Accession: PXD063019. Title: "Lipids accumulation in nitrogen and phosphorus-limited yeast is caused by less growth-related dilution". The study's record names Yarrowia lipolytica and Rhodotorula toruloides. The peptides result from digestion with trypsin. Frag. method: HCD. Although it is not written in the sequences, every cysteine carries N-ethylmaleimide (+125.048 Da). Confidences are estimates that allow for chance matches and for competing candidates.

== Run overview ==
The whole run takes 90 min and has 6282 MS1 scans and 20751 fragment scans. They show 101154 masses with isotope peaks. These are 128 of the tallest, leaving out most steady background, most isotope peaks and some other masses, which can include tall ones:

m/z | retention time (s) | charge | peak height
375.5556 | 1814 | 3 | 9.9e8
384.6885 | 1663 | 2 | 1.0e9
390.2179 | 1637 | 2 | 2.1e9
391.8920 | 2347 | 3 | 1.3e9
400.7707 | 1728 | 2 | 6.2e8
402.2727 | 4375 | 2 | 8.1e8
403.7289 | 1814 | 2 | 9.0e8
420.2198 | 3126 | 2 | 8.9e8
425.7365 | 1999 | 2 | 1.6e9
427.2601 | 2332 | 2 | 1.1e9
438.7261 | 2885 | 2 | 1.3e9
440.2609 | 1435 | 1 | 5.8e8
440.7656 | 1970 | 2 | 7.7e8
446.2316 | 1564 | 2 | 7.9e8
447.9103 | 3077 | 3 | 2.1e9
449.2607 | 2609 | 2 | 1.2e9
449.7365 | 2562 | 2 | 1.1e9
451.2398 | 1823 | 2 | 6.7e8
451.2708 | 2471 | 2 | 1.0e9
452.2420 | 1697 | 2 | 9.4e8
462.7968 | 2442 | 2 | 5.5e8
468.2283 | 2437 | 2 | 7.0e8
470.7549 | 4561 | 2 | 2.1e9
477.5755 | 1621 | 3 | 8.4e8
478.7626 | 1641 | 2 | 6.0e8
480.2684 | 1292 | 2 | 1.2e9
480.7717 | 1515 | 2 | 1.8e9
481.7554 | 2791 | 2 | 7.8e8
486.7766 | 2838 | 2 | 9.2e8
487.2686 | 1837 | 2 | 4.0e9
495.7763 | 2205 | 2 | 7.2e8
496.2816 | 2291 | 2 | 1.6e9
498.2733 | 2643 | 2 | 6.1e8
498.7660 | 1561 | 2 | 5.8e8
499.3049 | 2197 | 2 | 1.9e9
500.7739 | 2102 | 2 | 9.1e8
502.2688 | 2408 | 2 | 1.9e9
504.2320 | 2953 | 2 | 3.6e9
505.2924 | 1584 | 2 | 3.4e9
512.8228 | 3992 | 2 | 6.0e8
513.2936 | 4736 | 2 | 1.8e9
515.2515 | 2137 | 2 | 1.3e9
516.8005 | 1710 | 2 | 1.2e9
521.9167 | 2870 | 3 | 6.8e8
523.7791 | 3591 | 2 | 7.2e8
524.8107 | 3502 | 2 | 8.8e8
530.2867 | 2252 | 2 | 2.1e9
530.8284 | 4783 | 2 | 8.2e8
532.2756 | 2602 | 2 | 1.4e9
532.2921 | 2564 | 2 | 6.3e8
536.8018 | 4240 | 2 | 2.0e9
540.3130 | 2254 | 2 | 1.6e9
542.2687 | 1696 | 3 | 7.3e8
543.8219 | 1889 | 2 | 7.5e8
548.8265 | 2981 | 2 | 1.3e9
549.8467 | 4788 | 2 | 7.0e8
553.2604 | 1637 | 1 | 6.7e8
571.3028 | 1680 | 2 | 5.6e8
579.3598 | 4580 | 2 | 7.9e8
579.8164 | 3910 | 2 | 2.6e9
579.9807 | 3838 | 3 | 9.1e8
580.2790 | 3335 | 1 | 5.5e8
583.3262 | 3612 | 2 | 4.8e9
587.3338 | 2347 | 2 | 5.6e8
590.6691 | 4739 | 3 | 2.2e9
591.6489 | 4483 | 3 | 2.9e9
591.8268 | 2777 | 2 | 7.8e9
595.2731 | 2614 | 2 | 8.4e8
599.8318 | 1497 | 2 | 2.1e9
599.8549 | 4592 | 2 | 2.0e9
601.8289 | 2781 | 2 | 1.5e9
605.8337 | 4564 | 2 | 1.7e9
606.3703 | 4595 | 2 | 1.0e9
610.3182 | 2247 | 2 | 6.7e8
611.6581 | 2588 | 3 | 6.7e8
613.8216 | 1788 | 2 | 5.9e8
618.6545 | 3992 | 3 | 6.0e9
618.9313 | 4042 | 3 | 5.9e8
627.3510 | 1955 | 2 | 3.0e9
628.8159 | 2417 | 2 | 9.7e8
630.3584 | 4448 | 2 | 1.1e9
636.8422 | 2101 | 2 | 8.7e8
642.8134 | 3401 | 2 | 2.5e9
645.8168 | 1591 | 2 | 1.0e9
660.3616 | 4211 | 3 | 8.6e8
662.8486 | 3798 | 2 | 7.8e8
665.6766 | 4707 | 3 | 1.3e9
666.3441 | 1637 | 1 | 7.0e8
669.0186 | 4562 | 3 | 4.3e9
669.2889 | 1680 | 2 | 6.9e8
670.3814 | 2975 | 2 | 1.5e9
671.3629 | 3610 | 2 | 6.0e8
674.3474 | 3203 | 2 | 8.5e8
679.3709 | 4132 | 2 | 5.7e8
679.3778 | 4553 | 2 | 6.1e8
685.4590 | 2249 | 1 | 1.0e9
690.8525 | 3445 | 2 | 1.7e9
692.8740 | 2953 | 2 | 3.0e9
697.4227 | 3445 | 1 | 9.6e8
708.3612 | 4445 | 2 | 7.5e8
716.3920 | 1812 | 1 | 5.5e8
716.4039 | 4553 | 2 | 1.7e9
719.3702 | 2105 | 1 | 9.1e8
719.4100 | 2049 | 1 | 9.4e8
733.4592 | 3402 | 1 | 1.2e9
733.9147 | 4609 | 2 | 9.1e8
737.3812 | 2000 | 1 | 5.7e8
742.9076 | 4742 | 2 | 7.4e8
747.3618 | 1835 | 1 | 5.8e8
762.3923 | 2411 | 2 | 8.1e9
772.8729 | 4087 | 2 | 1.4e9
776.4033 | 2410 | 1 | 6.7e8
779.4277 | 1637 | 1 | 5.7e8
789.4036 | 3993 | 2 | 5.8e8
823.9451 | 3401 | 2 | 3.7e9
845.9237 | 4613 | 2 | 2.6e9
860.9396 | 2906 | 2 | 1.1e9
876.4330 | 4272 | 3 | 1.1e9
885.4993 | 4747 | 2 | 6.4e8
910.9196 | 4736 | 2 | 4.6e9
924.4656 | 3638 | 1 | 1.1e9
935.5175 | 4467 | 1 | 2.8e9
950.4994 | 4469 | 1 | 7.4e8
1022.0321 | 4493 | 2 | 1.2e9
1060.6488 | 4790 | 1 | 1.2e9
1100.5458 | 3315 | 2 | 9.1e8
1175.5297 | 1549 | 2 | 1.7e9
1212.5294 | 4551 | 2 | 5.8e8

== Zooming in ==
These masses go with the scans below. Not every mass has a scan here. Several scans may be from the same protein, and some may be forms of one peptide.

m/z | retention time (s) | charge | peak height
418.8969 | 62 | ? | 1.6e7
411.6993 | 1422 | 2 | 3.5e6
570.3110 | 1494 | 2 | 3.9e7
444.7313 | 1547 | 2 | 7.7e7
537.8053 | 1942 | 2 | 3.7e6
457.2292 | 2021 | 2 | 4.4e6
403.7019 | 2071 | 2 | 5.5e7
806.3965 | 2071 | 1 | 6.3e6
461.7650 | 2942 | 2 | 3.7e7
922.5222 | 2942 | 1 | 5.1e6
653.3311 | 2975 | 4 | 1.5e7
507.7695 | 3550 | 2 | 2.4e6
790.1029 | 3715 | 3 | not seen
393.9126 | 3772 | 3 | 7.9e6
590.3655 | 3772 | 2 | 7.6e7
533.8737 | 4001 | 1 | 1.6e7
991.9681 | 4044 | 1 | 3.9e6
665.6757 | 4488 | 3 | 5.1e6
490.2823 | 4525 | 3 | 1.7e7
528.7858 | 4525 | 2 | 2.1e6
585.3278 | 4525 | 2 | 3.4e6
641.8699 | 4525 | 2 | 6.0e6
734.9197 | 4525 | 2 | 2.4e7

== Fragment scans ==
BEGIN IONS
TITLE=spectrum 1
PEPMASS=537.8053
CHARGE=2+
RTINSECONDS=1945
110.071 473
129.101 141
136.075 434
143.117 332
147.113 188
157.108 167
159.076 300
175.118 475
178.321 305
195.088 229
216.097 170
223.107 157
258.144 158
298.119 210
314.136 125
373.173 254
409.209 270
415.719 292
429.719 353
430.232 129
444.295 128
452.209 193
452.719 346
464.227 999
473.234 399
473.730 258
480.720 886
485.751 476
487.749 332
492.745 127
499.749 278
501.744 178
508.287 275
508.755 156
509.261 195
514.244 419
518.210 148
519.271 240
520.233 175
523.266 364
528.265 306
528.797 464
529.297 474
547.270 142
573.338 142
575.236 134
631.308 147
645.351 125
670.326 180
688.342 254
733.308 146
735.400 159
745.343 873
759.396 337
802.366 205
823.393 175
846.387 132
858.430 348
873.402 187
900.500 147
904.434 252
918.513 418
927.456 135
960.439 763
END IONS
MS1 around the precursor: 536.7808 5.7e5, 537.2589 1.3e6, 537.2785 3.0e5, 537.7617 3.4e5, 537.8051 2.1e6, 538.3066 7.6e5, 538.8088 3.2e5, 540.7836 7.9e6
Fragment assignments: 175.118 (y1 +R), 444.295 (y4 +VVA), 573.338 (y5 +E), 918.513 (y8 +PFT), 900.500 (b8), 157.108 (y1-H2O), 528.797 (precursor-H2O²⁺), 529.297 (precursor-NH3²⁺)
Peptide: RPFTEVVAR - medium, 65%

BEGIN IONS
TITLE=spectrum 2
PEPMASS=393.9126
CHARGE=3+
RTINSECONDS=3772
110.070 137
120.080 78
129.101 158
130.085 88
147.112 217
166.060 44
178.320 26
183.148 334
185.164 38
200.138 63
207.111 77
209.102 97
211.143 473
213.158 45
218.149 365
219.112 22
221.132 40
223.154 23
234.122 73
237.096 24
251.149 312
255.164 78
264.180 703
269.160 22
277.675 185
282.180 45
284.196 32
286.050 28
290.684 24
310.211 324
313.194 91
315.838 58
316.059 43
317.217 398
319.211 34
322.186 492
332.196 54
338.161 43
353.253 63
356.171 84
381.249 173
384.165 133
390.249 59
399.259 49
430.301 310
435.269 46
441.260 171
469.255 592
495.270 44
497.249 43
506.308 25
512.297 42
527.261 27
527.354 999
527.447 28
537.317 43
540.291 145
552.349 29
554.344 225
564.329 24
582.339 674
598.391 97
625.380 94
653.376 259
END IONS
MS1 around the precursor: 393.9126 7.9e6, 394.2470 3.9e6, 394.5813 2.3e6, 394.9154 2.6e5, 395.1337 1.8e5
Fragment assignments: 147.112 (y1 +K), 218.149 (y2 +A), 317.217 (y3 +V), 430.301 (y4 +L), 527.354 (y5 +P), 264.180 (y5²⁺), 598.391 (y6 +A), 251.149 (b2 +LH), 322.186 (b3 +A), 469.255 (b4 +F), 582.339 (b5 +L), 653.376 (b6 +A), 129.101 (y1-H2O), 130.085 (y1-NH3), 200.138 (y2-H2O), 564.329 (b5-H2O), 223.154 (a2), 441.260 (a4), 554.344 (a5), 625.380 (a6), 183.148 (int PL-CO), 185.164 (int LV-CO), 209.102 (int HA), 211.143 (int PL), 213.158 (int LV), 219.112 (int AF), 282.180 (int LAP), 284.196 (int LVA), 310.211 (int PLV), 332.196 (int AFL), 356.171 (int HAF), 381.249 (int APLV), 110.070 (H immonium), 120.080 (F immonium)
Peptide: LHAFLAPLVAK - high, 99%

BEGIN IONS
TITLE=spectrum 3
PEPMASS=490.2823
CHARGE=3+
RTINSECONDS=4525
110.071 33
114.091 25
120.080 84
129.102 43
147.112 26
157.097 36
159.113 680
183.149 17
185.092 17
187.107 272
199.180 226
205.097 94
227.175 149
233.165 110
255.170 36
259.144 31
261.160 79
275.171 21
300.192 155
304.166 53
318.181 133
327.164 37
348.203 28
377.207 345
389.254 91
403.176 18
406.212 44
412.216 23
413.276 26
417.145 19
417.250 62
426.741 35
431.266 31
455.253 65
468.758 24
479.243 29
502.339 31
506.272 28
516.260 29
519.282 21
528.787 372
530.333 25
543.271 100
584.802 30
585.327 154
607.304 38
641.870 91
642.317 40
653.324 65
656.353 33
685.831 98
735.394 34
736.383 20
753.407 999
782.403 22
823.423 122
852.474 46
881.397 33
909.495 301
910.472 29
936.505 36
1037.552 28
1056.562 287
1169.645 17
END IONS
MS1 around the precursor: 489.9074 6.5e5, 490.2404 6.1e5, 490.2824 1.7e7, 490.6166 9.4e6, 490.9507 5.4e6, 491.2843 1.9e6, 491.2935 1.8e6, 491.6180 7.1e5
Fragment assignments: 147.112 (y1 +K), 275.171 (y2 +Q), 406.212 (y3 +M), 543.271 (y4 +H), 656.353 (y5 +L), 753.407 (y6 +P), 377.207 (y6²⁺), 852.474 (y7 +V), 426.741 (y7²⁺), 909.495 (y8 +G), 455.253 (y8²⁺), 1056.562 (y9 +F), 528.787 (y9²⁺), 1169.645 (y10 +L), 585.327 (y10²⁺), 641.870 (y11²⁺ +I), 187.107 (b2 +SV), 300.192 (b3 +I), 413.276 (b4 +L), 129.102 (y1-H2O), 736.383 (y6-NH3), 159.113 (a2), 157.097 (int GV), 199.180 (int IL-CO), 205.097 (int FG), 227.175 (int IL), 233.165 (int LF-CO), 261.160 (int LF), 304.166 (int FGV), 318.181 (int LFG), 348.203 (int PLH), 417.250 (int LFGV), 431.266 (int ILFG), 479.243 (int PLHM), 607.304 (int PLHMQ), 110.071 (H immonium), 120.080 (F immonium)
Peptide: SVILFGVPLHMQK - high, 99%

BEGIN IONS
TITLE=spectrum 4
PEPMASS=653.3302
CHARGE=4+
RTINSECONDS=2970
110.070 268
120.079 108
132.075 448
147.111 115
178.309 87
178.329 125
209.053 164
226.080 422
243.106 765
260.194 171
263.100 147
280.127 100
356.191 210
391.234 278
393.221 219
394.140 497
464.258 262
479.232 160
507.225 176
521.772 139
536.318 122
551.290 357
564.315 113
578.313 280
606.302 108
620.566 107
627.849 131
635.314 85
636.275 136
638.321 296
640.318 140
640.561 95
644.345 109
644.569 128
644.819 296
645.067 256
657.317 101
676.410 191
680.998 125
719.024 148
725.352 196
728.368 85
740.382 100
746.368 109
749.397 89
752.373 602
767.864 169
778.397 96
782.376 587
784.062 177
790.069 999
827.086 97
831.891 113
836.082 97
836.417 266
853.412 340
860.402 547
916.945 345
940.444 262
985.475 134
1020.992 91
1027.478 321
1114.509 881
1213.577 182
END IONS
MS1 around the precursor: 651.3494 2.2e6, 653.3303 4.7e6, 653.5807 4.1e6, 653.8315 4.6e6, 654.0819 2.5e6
Fragment assignments: 393.221 (y3 +FAR), 464.258 (y4 +A), 551.290 (y5 +S), 638.321 (y6 +S), 725.352 (y7 +S), 782.376 (y8 +G), 853.412 (y9 +A), 940.444 (y10 +S), 1027.478 (y11 +S), 1114.509 (y12 +S), 1213.577 (y13 +V), 767.864 (y16²⁺ +PSH), 831.891 (y18²⁺ +GA), 860.402 (y19²⁺ +G), 916.945 (y20²⁺ +L), 985.475 (y21²⁺ +H), 657.317 (y21³⁺), 1020.992 (y22²⁺ +A), 680.998 (y22³⁺), 752.373 (y24³⁺ +TL), 790.069 (y25³⁺ +L), 243.106 (b2 +NQ), 356.191 (b3 +L), 226.080 (b2-NH3), 578.313 (b12-H2O²⁺), 740.382 (b15-NH3²⁺), 110.070 (H immonium), 120.079 (F immonium)
Peptide: NQLTLAHLGGAPSHVSSSAGSSSAFAR - high, 99%

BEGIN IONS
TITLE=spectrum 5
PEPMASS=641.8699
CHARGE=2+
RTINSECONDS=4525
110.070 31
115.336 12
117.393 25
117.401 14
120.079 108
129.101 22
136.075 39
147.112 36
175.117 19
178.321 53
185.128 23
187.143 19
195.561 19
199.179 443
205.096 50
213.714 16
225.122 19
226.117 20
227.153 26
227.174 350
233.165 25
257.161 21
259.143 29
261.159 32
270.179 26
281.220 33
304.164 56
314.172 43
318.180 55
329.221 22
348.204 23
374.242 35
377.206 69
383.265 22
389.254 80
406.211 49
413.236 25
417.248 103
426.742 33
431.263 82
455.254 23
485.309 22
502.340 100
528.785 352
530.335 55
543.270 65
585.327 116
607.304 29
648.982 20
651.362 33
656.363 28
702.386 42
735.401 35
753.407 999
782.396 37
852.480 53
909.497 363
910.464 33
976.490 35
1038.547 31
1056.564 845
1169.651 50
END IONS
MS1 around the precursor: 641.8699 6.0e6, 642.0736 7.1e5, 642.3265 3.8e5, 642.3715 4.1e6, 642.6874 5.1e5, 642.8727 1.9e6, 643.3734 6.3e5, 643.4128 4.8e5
Compared with scan 3, the neutral mass is about 186.10 Da lighter. The two peak together, so the shorter may have broken off the longer in the ion source. Recurring here: scan 3's y7, y7²⁺, y8, y8²⁺, y9, y9²⁺, y10 and y10²⁺. Shifted by that mass: scan 3's b4 to 227.174 (b2 here).
Fragment assignments: 147.112 (y1 +K), 406.211 (y3 +MQ), 543.270 (y4 +H), 656.363 (y5 +L), 753.407 (y6 +P), 377.206 (y6²⁺), 852.480 (y7 +V), 426.742 (y7²⁺), 909.497 (y8 +G), 455.254 (y8²⁺), 1056.564 (y9 +F), 528.785 (y9²⁺), 1169.651 (y10 +L), 585.327 (y10²⁺), 227.174 (b2 +IL), 374.242 (b3 +F), 431.263 (b4 +G), 530.335 (b5 +V), 129.101 (y1-H2O), 257.161 (y2-H2O), 199.179 (a2), 502.340 (a5), 205.096 (int FG), 233.165 (int LF-CO), 261.159 (int LF), 304.164 (int FGV), 318.180 (int LFG), 348.204 (int PLH), 417.248 (int LFGV), 607.304 (int PLHMQ), 110.070 (H immonium), 120.079 (F immonium)
Peptide: ILFGVPLHMQK - high, 99%

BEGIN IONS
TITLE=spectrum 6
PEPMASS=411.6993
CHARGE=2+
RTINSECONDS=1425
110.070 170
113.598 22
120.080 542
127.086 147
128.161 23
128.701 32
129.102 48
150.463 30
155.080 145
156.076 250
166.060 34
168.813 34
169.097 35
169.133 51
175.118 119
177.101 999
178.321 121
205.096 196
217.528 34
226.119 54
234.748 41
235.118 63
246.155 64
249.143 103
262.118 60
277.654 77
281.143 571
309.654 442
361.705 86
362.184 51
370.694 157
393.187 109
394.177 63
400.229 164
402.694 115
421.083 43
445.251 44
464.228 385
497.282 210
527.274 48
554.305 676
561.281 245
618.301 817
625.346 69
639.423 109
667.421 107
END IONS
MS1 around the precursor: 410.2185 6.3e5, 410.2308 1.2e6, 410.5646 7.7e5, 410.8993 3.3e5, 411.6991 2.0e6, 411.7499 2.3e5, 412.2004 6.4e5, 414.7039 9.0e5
Fragment assignments: 175.118 (y1 +R), 246.155 (y2 +A), 393.187 (y3 +M[Oxidation]), 464.228 (y4 +A), 561.281 (y5 +P), 281.143 (y5²⁺), 618.301 (y6 +G), 309.654 (y6²⁺), 205.096 (b2 +GF), 262.118 (b3 +G), 400.229 (y4-CH4SO), 497.282 (y5-CH4SO), 249.143 (y5-CH4SO²⁺), 554.305 (y6-CH4SO), 277.654 (y6-CH4SO²⁺), 177.101 (a2), 402.694 (precursor-H2O²⁺), 127.086 (int GP-CO), 155.080 (int GP), 169.097 (int PA), 226.119 (int GPA), 120.080 (F immonium)
Peptide: GFGPAM[Oxidation]AR - high, 99%

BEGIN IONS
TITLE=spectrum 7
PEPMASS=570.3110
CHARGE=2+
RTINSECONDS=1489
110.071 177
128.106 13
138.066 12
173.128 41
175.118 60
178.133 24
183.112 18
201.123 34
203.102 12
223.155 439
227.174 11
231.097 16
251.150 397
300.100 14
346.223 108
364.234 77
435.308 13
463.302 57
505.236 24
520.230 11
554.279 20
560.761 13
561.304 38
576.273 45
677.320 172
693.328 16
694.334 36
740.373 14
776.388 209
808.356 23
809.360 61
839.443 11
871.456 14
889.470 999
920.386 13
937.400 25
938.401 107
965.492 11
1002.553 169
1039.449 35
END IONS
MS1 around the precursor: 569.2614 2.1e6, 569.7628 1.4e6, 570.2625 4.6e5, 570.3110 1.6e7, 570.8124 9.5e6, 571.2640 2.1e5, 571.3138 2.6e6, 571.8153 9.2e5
Fragment assignments: 175.118 (y1 +R), 505.236 (y4 +SQD), 576.273 (y5 +A), 677.320 (y6 +T), 776.388 (y7 +V), 889.470 (y8 +L), 1002.553 (y9 +I), 251.150 (b2 +HI), 364.234 (b3 +L), 463.302 (b4 +V), 871.456 (y8-H2O), 346.223 (b3-H2O), 223.155 (a2), 435.308 (a4), 561.304 (precursor-H2O²⁺), 173.128 (int VT-CO), 183.112 (int VT-H2O), 201.123 (int VT), 227.174 (int IL), 110.071 (H immonium)
Peptide: HILVTASQDR - high, 99%

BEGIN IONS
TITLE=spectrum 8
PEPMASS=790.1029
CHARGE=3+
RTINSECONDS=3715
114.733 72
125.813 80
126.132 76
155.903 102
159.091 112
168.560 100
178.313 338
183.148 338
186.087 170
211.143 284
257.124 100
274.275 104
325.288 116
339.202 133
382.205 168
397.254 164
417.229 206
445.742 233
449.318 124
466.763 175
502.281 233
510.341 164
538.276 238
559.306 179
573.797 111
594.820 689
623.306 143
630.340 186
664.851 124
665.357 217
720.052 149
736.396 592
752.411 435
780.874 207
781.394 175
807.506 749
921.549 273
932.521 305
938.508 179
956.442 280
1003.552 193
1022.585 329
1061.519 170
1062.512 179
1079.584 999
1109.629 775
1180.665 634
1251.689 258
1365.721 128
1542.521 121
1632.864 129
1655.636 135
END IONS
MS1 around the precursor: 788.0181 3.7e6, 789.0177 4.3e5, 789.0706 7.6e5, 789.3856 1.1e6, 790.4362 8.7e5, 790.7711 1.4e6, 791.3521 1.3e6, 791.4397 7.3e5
Fragment assignments: 397.254 (y3 +HLK), 510.341 (y4 +L), 807.506 (y7 +PSL), 921.549 (y8 +N), 1022.585 (y9 +T), 1109.629 (y10 +S), 1180.665 (y11 +A), 1251.689 (y12 +A), 938.508 (y19²⁺), 1079.584 (y22²⁺ +PNA), 720.052 (y22³⁺), 752.411 (y23³⁺ +P), 211.143 (b2 +LP), 665.357 (b7), 736.396 (b8 +A), 932.521 (b10 +PV), 1003.552 (b11 +A), 183.148 (a2), 186.087 (int NA), 257.124 (int ANA), 339.202 (int AAPV), 382.205 (int PVAN)
Peptide: LPPNATAAPVANAASTNPSLLHLK - fairly high, 90%; else PLPNATAAPVANAASTNPSLLHLK - very low, 10%

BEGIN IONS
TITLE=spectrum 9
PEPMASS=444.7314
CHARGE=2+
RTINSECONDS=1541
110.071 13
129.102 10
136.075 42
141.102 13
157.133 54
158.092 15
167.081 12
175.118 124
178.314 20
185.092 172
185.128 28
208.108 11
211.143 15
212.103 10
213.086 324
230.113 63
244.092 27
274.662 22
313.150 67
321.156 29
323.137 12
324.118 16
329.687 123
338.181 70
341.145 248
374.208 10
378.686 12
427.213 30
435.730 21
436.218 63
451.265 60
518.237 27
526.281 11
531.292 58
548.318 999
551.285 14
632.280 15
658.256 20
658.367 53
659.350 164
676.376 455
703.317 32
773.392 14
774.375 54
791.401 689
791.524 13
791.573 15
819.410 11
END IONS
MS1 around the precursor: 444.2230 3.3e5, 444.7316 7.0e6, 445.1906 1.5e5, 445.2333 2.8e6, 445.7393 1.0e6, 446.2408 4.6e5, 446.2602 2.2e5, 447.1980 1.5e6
Fragment assignments: 175.118 (y1 +R), 338.181 (y2 +Y), 451.265 (y3 +L), 548.318 (y4 +P), 274.662 (y4²⁺), 676.376 (y5 +Q), 791.401 (y6 +D), 213.086 (b2 +PD), 341.145 (b3 +Q), 551.285 (b5 +PL), 158.092 (y1-NH3), 321.156 (y2-NH3), 531.292 (y4-NH3), 659.350 (y5-NH3), 773.392 (y6-H2O), 774.375 (y6-NH3), 323.137 (b3-H2O), 324.118 (b3-NH3), 185.092 (a2), 313.150 (a3), 435.730 (precursor-H2O²⁺), 436.218 (precursor-NH3²⁺), 211.143 (int PL), 244.092 (int DQ), 374.208 (int PLY), 136.075 (Y immonium)
Peptide: PDQPLYR - high, 99%

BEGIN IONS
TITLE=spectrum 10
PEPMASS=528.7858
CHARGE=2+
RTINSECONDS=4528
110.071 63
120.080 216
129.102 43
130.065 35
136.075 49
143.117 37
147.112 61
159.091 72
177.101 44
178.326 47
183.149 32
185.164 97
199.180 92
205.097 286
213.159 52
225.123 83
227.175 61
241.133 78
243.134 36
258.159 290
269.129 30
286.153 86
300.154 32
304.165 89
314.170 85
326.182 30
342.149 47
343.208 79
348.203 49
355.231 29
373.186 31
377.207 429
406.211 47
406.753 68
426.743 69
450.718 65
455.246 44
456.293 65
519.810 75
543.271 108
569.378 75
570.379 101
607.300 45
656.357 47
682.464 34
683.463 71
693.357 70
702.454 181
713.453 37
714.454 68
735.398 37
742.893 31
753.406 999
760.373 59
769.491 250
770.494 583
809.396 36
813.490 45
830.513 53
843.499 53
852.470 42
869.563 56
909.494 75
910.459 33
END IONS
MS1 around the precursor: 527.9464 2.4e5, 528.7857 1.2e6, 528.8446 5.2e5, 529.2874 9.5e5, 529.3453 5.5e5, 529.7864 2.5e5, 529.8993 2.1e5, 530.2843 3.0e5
Compared with scan 5, the neutral mass is about 226.17 Da lighter. The two peak together, so the shorter may have broken off the longer in the ion source. Recurring here: scan 5's y4, y5, y6, y6²⁺, y7, y7²⁺, y8 and y8²⁺. Shifted by that mass: scan 5's b4 to 205.097 (b2 here), b5 to 304.165 (b3 here).
Fragment assignments: 147.112 (y1 +K), 406.211 (y3 +MQ), 543.271 (y4 +H), 656.357 (y5 +L), 753.406 (y6 +P), 377.207 (y6²⁺), 852.470 (y7 +V), 426.743 (y7²⁺), 909.494 (y8 +G), 455.246 (y8²⁺), 205.097 (b2 +FG), 304.165 (b3 +V), 326.182 (b6²⁺ +PLH), 910.459 (b8 +MQ), 129.102 (y1-H2O), 286.153 (b3-H2O), 177.101 (a2), 348.203 (int PLH), 607.300 (int PLHMQ), 110.071 (H immonium), 120.080 (F immonium)
Peptide: FGVPLHMQK - high, 99%

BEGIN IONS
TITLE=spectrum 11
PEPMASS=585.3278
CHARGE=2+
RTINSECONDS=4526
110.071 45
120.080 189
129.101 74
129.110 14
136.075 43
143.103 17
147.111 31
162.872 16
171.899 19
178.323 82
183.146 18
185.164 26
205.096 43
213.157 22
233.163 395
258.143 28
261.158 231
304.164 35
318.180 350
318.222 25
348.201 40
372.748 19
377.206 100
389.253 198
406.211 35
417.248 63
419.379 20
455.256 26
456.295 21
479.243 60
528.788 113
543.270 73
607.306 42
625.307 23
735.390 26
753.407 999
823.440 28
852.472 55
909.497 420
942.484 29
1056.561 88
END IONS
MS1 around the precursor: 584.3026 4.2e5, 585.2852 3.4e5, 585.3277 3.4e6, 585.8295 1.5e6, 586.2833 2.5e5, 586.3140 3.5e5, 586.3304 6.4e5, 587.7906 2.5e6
Relative to scan 10, this peptide measures about 113.08 Da heavier. The two peak together, so the shorter may have broken off the longer in the ion source. Recurring here: that scan's y1, y3, y4, y6, y6²⁺, y7, y8 and y8²⁺. Moved by the same mass: that scan's b2 to 318.180 (b3 here), b3 to 417.248 (b4 here).
Fragment assignments: 147.111 (y1 +K), 406.211 (y3 +MQ), 543.270 (y4 +H), 753.407 (y6 +PL), 377.206 (y6²⁺), 852.472 (y7 +V), 909.497 (y8 +G), 455.256 (y8²⁺), 1056.561 (y9 +F), 528.788 (y9²⁺), 261.158 (b2 +LF), 318.180 (b3 +G), 417.248 (b4 +V), 129.101 (y1-H2O), 258.143 (y2-NH3), 233.163 (a2), 389.253 (a4), 205.096 (int FG), 304.164 (int FGV), 348.201 (int PLH), 479.243 (int PLHM), 110.071 (H immonium), 120.080 (F immonium)
Peptide: LFGVPLHMQK - high, 99%

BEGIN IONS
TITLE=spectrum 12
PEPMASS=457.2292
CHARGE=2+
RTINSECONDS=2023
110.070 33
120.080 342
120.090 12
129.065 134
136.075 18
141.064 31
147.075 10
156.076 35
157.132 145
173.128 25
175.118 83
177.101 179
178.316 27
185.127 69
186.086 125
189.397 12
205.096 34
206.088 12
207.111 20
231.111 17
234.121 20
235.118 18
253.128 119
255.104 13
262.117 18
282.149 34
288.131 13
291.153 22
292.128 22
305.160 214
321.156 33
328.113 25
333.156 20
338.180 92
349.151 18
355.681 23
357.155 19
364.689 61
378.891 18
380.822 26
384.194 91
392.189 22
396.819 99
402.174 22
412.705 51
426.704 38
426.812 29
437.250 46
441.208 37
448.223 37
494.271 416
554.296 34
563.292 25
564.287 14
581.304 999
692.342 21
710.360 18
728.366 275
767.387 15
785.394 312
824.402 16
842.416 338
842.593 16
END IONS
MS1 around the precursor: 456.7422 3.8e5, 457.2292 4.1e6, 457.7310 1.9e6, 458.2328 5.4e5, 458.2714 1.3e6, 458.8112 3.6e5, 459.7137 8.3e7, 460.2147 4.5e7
Fragment assignments: 175.118 (y1 +R), 338.180 (y2 +Y), 437.250 (y3 +V), 494.271 (y4 +G), 581.304 (y5 +S), 291.153 (y5²⁺), 728.366 (y6 +F), 364.689 (y6²⁺), 785.394 (y7 +G), 842.416 (y8 +G), 129.065 (b2 +AG), 186.086 (b3 +G), 333.156 (b4 +F), 321.156 (y2-NH3), 563.292 (y5-H2O), 564.287 (y5-NH3), 282.149 (y5-H2O²⁺), 710.360 (y6-H2O), 355.681 (y6-H2O²⁺), 767.387 (y7-H2O), 384.194 (y7-H2O²⁺), 824.402 (y8-H2O), 412.705 (y8-H2O²⁺), 402.174 (b5-H2O), 305.160 (a4), 448.223 (precursor-H2O²⁺), 177.101 (int GF-CO), 205.096 (int GF), 262.117 (int GGF), 292.128 (int GFS), 349.151 (int GGFS), 120.080 (F immonium), 136.075 (Y immonium)
Peptide: AGGFSGVYR - high, 99%

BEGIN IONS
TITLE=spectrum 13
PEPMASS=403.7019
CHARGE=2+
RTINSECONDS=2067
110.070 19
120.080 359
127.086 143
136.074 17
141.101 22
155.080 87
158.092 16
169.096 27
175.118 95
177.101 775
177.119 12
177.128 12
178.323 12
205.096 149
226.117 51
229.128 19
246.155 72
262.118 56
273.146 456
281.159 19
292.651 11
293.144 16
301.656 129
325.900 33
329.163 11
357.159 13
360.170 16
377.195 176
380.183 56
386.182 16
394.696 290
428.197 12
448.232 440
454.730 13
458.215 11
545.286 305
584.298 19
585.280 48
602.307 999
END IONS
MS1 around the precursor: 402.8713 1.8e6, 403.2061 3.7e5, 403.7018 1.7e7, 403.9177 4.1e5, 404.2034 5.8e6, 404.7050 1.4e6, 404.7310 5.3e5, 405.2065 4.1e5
Against scan 6, this peptide measures about 15.99 Da lighter. The peaks in common include that scan's b2, b3, y1 and y2. Shifted by that mass, divided by the ion's charge: scan 6's y3 to 377.195, y4 to 448.232, y5 to 545.286, y5²⁺ to 273.146, y6 to 602.307.
Fragment assignments: 175.118 (y1 +R), 246.155 (y2 +A), 377.195 (y3 +M), 448.232 (y4 +A), 545.286 (y5 +P), 273.146 (y5²⁺), 602.307 (y6 +G), 301.656 (y6²⁺), 205.096 (b2 +GF), 262.118 (b3 +G), 158.092 (y1-NH3), 229.128 (y2-NH3), 360.170 (y3-NH3), 585.280 (y6-NH3), 293.144 (y6-NH3²⁺), 177.101 (a2), 394.696 (precursor-H2O²⁺), 127.086 (int GP-CO), 141.101 (int PA-CO), 155.080 (int GP), 169.096 (int PA), 226.117 (int GPA), 357.159 (int GPAM), 120.080 (F immonium)
Peptide: GFGPAMAR - high, 99%

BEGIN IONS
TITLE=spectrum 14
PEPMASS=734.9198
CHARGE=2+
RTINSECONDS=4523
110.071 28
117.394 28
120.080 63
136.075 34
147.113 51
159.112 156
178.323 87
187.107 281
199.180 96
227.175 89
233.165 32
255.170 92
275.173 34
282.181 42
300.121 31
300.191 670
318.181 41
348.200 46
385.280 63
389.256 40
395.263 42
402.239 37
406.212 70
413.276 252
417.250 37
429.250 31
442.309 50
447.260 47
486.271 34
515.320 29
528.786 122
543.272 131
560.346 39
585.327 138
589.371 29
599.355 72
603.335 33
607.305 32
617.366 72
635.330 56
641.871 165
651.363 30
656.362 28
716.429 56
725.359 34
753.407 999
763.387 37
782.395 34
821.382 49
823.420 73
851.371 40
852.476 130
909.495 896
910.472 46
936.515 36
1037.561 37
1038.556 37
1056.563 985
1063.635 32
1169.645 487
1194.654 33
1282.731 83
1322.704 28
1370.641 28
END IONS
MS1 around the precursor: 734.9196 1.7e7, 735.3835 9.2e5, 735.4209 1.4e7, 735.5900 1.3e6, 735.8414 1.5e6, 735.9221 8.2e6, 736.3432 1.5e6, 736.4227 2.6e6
The same neutral mass as scan 3, in a different charge state and at about the same time. The peaks in common include scan 3's y6, y7, y8, y9, y9²⁺, y10, y10²⁺ and y11²⁺.
Fragment assignments: 147.113 (y1 +K), 275.173 (y2 +Q), 406.212 (y3 +M), 543.272 (y4 +H), 656.362 (y5 +L), 753.407 (y6 +P), 852.476 (y7 +V), 909.495 (y8 +G), 1056.563 (y9 +F), 528.786 (y9²⁺), 1169.645 (y10 +L), 585.327 (y10²⁺), 1282.731 (y11 +I), 641.871 (y11²⁺), 187.107 (b2 +SV), 300.191 (b3 +I), 413.276 (b4 +L), 560.346 (b5 +F), 617.366 (b6 +G), 716.429 (b7 +V), 1063.635 (b10 +PLH), 282.181 (b3-H2O), 395.263 (b4-H2O), 599.355 (b6-H2O), 159.112 (a2), 385.280 (a4), 589.371 (a6), 199.180 (int IL-CO), 227.175 (int IL), 318.181 (int LFG), 348.200 (int PLH), 417.250 (int LFGV), 607.305 (int PLHMQ), 110.071 (H immonium), 120.080 (F immonium)
Peptide: SVILFGVPLHMQK - high, 99%

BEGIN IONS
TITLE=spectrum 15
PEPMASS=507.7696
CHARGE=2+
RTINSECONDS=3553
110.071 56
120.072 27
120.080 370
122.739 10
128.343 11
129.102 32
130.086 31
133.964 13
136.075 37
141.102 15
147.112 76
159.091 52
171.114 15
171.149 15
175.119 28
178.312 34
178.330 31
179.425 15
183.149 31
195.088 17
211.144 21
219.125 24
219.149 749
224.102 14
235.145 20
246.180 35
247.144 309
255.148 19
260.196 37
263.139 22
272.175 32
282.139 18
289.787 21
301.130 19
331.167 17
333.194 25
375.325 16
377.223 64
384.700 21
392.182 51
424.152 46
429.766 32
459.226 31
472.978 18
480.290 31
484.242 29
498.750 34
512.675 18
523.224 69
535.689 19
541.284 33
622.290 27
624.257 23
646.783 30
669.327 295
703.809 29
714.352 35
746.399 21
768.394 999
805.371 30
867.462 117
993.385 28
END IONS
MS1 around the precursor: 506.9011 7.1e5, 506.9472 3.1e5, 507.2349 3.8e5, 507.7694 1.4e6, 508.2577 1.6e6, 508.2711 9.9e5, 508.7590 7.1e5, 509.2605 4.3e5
Fragment assignments: 147.112 (y1 +K), 246.180 (y2 +V), 377.223 (y3 +M), 669.327 (y5 +YE), 768.394 (y6 +V), 384.700 (y6²⁺), 867.462 (y7 +V), 247.144 (b2 +FV), 129.102 (y1-H2O), 130.086 (y1-NH3), 219.149 (a2), 235.145 (int VY-CO), 263.139 (int VY), 392.182 (int VYE), 424.152 (int YEM), 523.224 (int VYEM), 120.080 (F immonium), 136.075 (Y immonium)
Peptide: FVVYEMVK - high, 99%

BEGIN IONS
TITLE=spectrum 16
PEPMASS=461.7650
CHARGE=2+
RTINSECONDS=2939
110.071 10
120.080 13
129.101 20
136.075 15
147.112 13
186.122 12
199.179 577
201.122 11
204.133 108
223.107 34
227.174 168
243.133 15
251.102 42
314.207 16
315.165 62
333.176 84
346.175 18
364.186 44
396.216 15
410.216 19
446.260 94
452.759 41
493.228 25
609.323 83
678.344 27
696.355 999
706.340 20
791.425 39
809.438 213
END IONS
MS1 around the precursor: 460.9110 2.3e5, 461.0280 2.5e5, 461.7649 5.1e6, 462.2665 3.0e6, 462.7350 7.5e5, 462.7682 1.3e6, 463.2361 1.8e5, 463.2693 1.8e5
Fragment assignments: 147.112 (y1 +K), 204.133 (y2 +G), 333.176 (y3 +E), 446.260 (y4 +L), 609.323 (y5 +Y), 696.355 (y6 +S), 809.438 (y7 +L), 227.174 (b2 +LL), 314.207 (b3 +S), 129.101 (y1-H2O), 186.122 (y2-H2O), 315.165 (y3-H2O), 678.344 (y6-H2O), 791.425 (y7-H2O), 396.216 (y7-H2O²⁺), 199.179 (a2), 452.759 (precursor-H2O²⁺), 201.122 (int LS), 223.107 (int SY-CO), 243.133 (int LE), 251.102 (int SY), 346.175 (int LSY-H2O), 364.186 (int LSY), 493.228 (int SYLE), 136.075 (Y immonium)
Peptide: LLSYLEGK - high, 99%

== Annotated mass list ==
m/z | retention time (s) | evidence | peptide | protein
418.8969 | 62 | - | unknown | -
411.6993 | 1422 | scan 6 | GFGPAM[Oxidation]AR | FGENESH: predicted gene_10.30 protein (A0A0K3CKX2)
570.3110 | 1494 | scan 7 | HILVTASQDR | BY PROTMAP: gi|472586778|gb|EMS24297.1| U3 small nucleolar RNA-associated protein 13 [Rhodosporidium toruloides NP11] gi|647398191|emb|CDR41850.1| RHTO0S06e07074g1_1 [Rhodosporidium toruloides] (A0A0K3CG26)
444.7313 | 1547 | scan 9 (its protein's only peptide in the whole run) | PDQPLYR | RHTO0S06e06876g1_1 (A0A061AX82) (rests on one peptide)
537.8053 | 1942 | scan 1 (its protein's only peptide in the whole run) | RPFTEVVAR (uncertain) | non-specific serine/threonine protein kinase (A0A0K3CJT9), if the peptide is right (rests on one peptide)
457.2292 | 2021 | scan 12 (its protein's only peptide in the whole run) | AGGFSGVYR | S-adenosylmethionine transporter (A0A0K3C895) (rests on one peptide)
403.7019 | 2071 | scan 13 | GFGPAMAR | FGENESH: predicted gene_10.30 protein (A0A0K3CKX2)
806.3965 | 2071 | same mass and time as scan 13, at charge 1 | GFGPAMAR | FGENESH: predicted gene_10.30 protein (A0A0K3CKX2)
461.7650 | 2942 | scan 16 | LLSYLEGK | BY PROTMAP: gi|472586778|gb|EMS24297.1| U3 small nucleolar RNA-associated protein 13 [Rhodosporidium toruloides NP11] gi|647398191|emb|CDR41850.1| RHTO0S06e07074g1_1 [Rhodosporidium toruloides] (A0A0K3CG26)
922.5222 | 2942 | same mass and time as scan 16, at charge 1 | LLSYLEGK | BY PROTMAP: gi|472586778|gb|EMS24297.1| U3 small nucleolar RNA-associated protein 13 [Rhodosporidium toruloides NP11] gi|647398191|emb|CDR41850.1| RHTO0S06e07074g1_1 [Rhodosporidium toruloides] (A0A0K3CG26)
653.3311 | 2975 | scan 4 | NQLTLAHLGGAPSHVSSSAGSSSAFAR | FGENESH: predicted gene_7.530 protein (A0A0K3CF11)
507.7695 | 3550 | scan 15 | FVVYEMVK | FGENESH: predicted gene_10.30 protein (A0A0K3CKX2)
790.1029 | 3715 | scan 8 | LPPNATAAPVANAASTNPSLLHLK | FGENESH: predicted gene_7.530 protein (A0A0K3CF11)
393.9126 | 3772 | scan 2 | LHAFLAPLVAK | Delta-aminolevulinic acid dehydratase (A0A0K3CBJ4)
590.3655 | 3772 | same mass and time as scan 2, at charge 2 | LHAFLAPLVAK | Delta-aminolevulinic acid dehydratase (A0A0K3CBJ4)
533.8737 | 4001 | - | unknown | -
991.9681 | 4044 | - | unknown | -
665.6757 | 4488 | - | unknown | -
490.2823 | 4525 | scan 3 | SVILFGVPLHMQK | Delta-aminolevulinic acid dehydratase (A0A0K3CBJ4)
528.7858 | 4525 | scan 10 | FGVPLHMQK | Delta-aminolevulinic acid dehydratase (A0A0K3CBJ4)
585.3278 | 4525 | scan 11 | LFGVPLHMQK | Delta-aminolevulinic acid dehydratase (A0A0K3CBJ4)
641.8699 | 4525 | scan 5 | ILFGVPLHMQK | Delta-aminolevulinic acid dehydratase (A0A0K3CBJ4)
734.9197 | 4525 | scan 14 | SVILFGVPLHMQK | Delta-aminolevulinic acid dehydratase (A0A0K3CBJ4)

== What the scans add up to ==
- Scans 2, 3, 5, 10, 11 and 14: 5 peptides of Delta-aminolevulinic acid dehydratase (FGENESH: predicted gene_3.570, A0A0K3CBJ4). These scans cover residues 66-76 and 80-92 of its 1732 residues.
- Scans 4 and 8: 2 peptides of FGENESH: predicted gene_7.530 protein (FGENESH: predicted gene_7.530, A0A0K3CF11). These scans cover residues 201-227 and 701-724 of its 830 residues.
- Scans 6, 13 and 15: 2 peptides of FGENESH: predicted gene_10.30 protein (FGENESH: predicted gene_10.30, A0A0K3CKX2). These scans cover residues 1990-1997 and 2070-2077 of its 2144 residues.
- Scans 7 and 16: 2 peptides of BY PROTMAP: gi|472586778|gb|EMS24297.1| U3 small nucleolar RNA-associated protein 13 [Rhodosporidium toruloides NP11] gi|647398191|emb|CDR41850.1| RHTO0S06e07074g1_1 [Rhodosporidium toruloides] (FGENESH: predicted gene_3.463, A0A0K3CG26). These scans cover residues 468-477 and 807-814 of its 916 residues.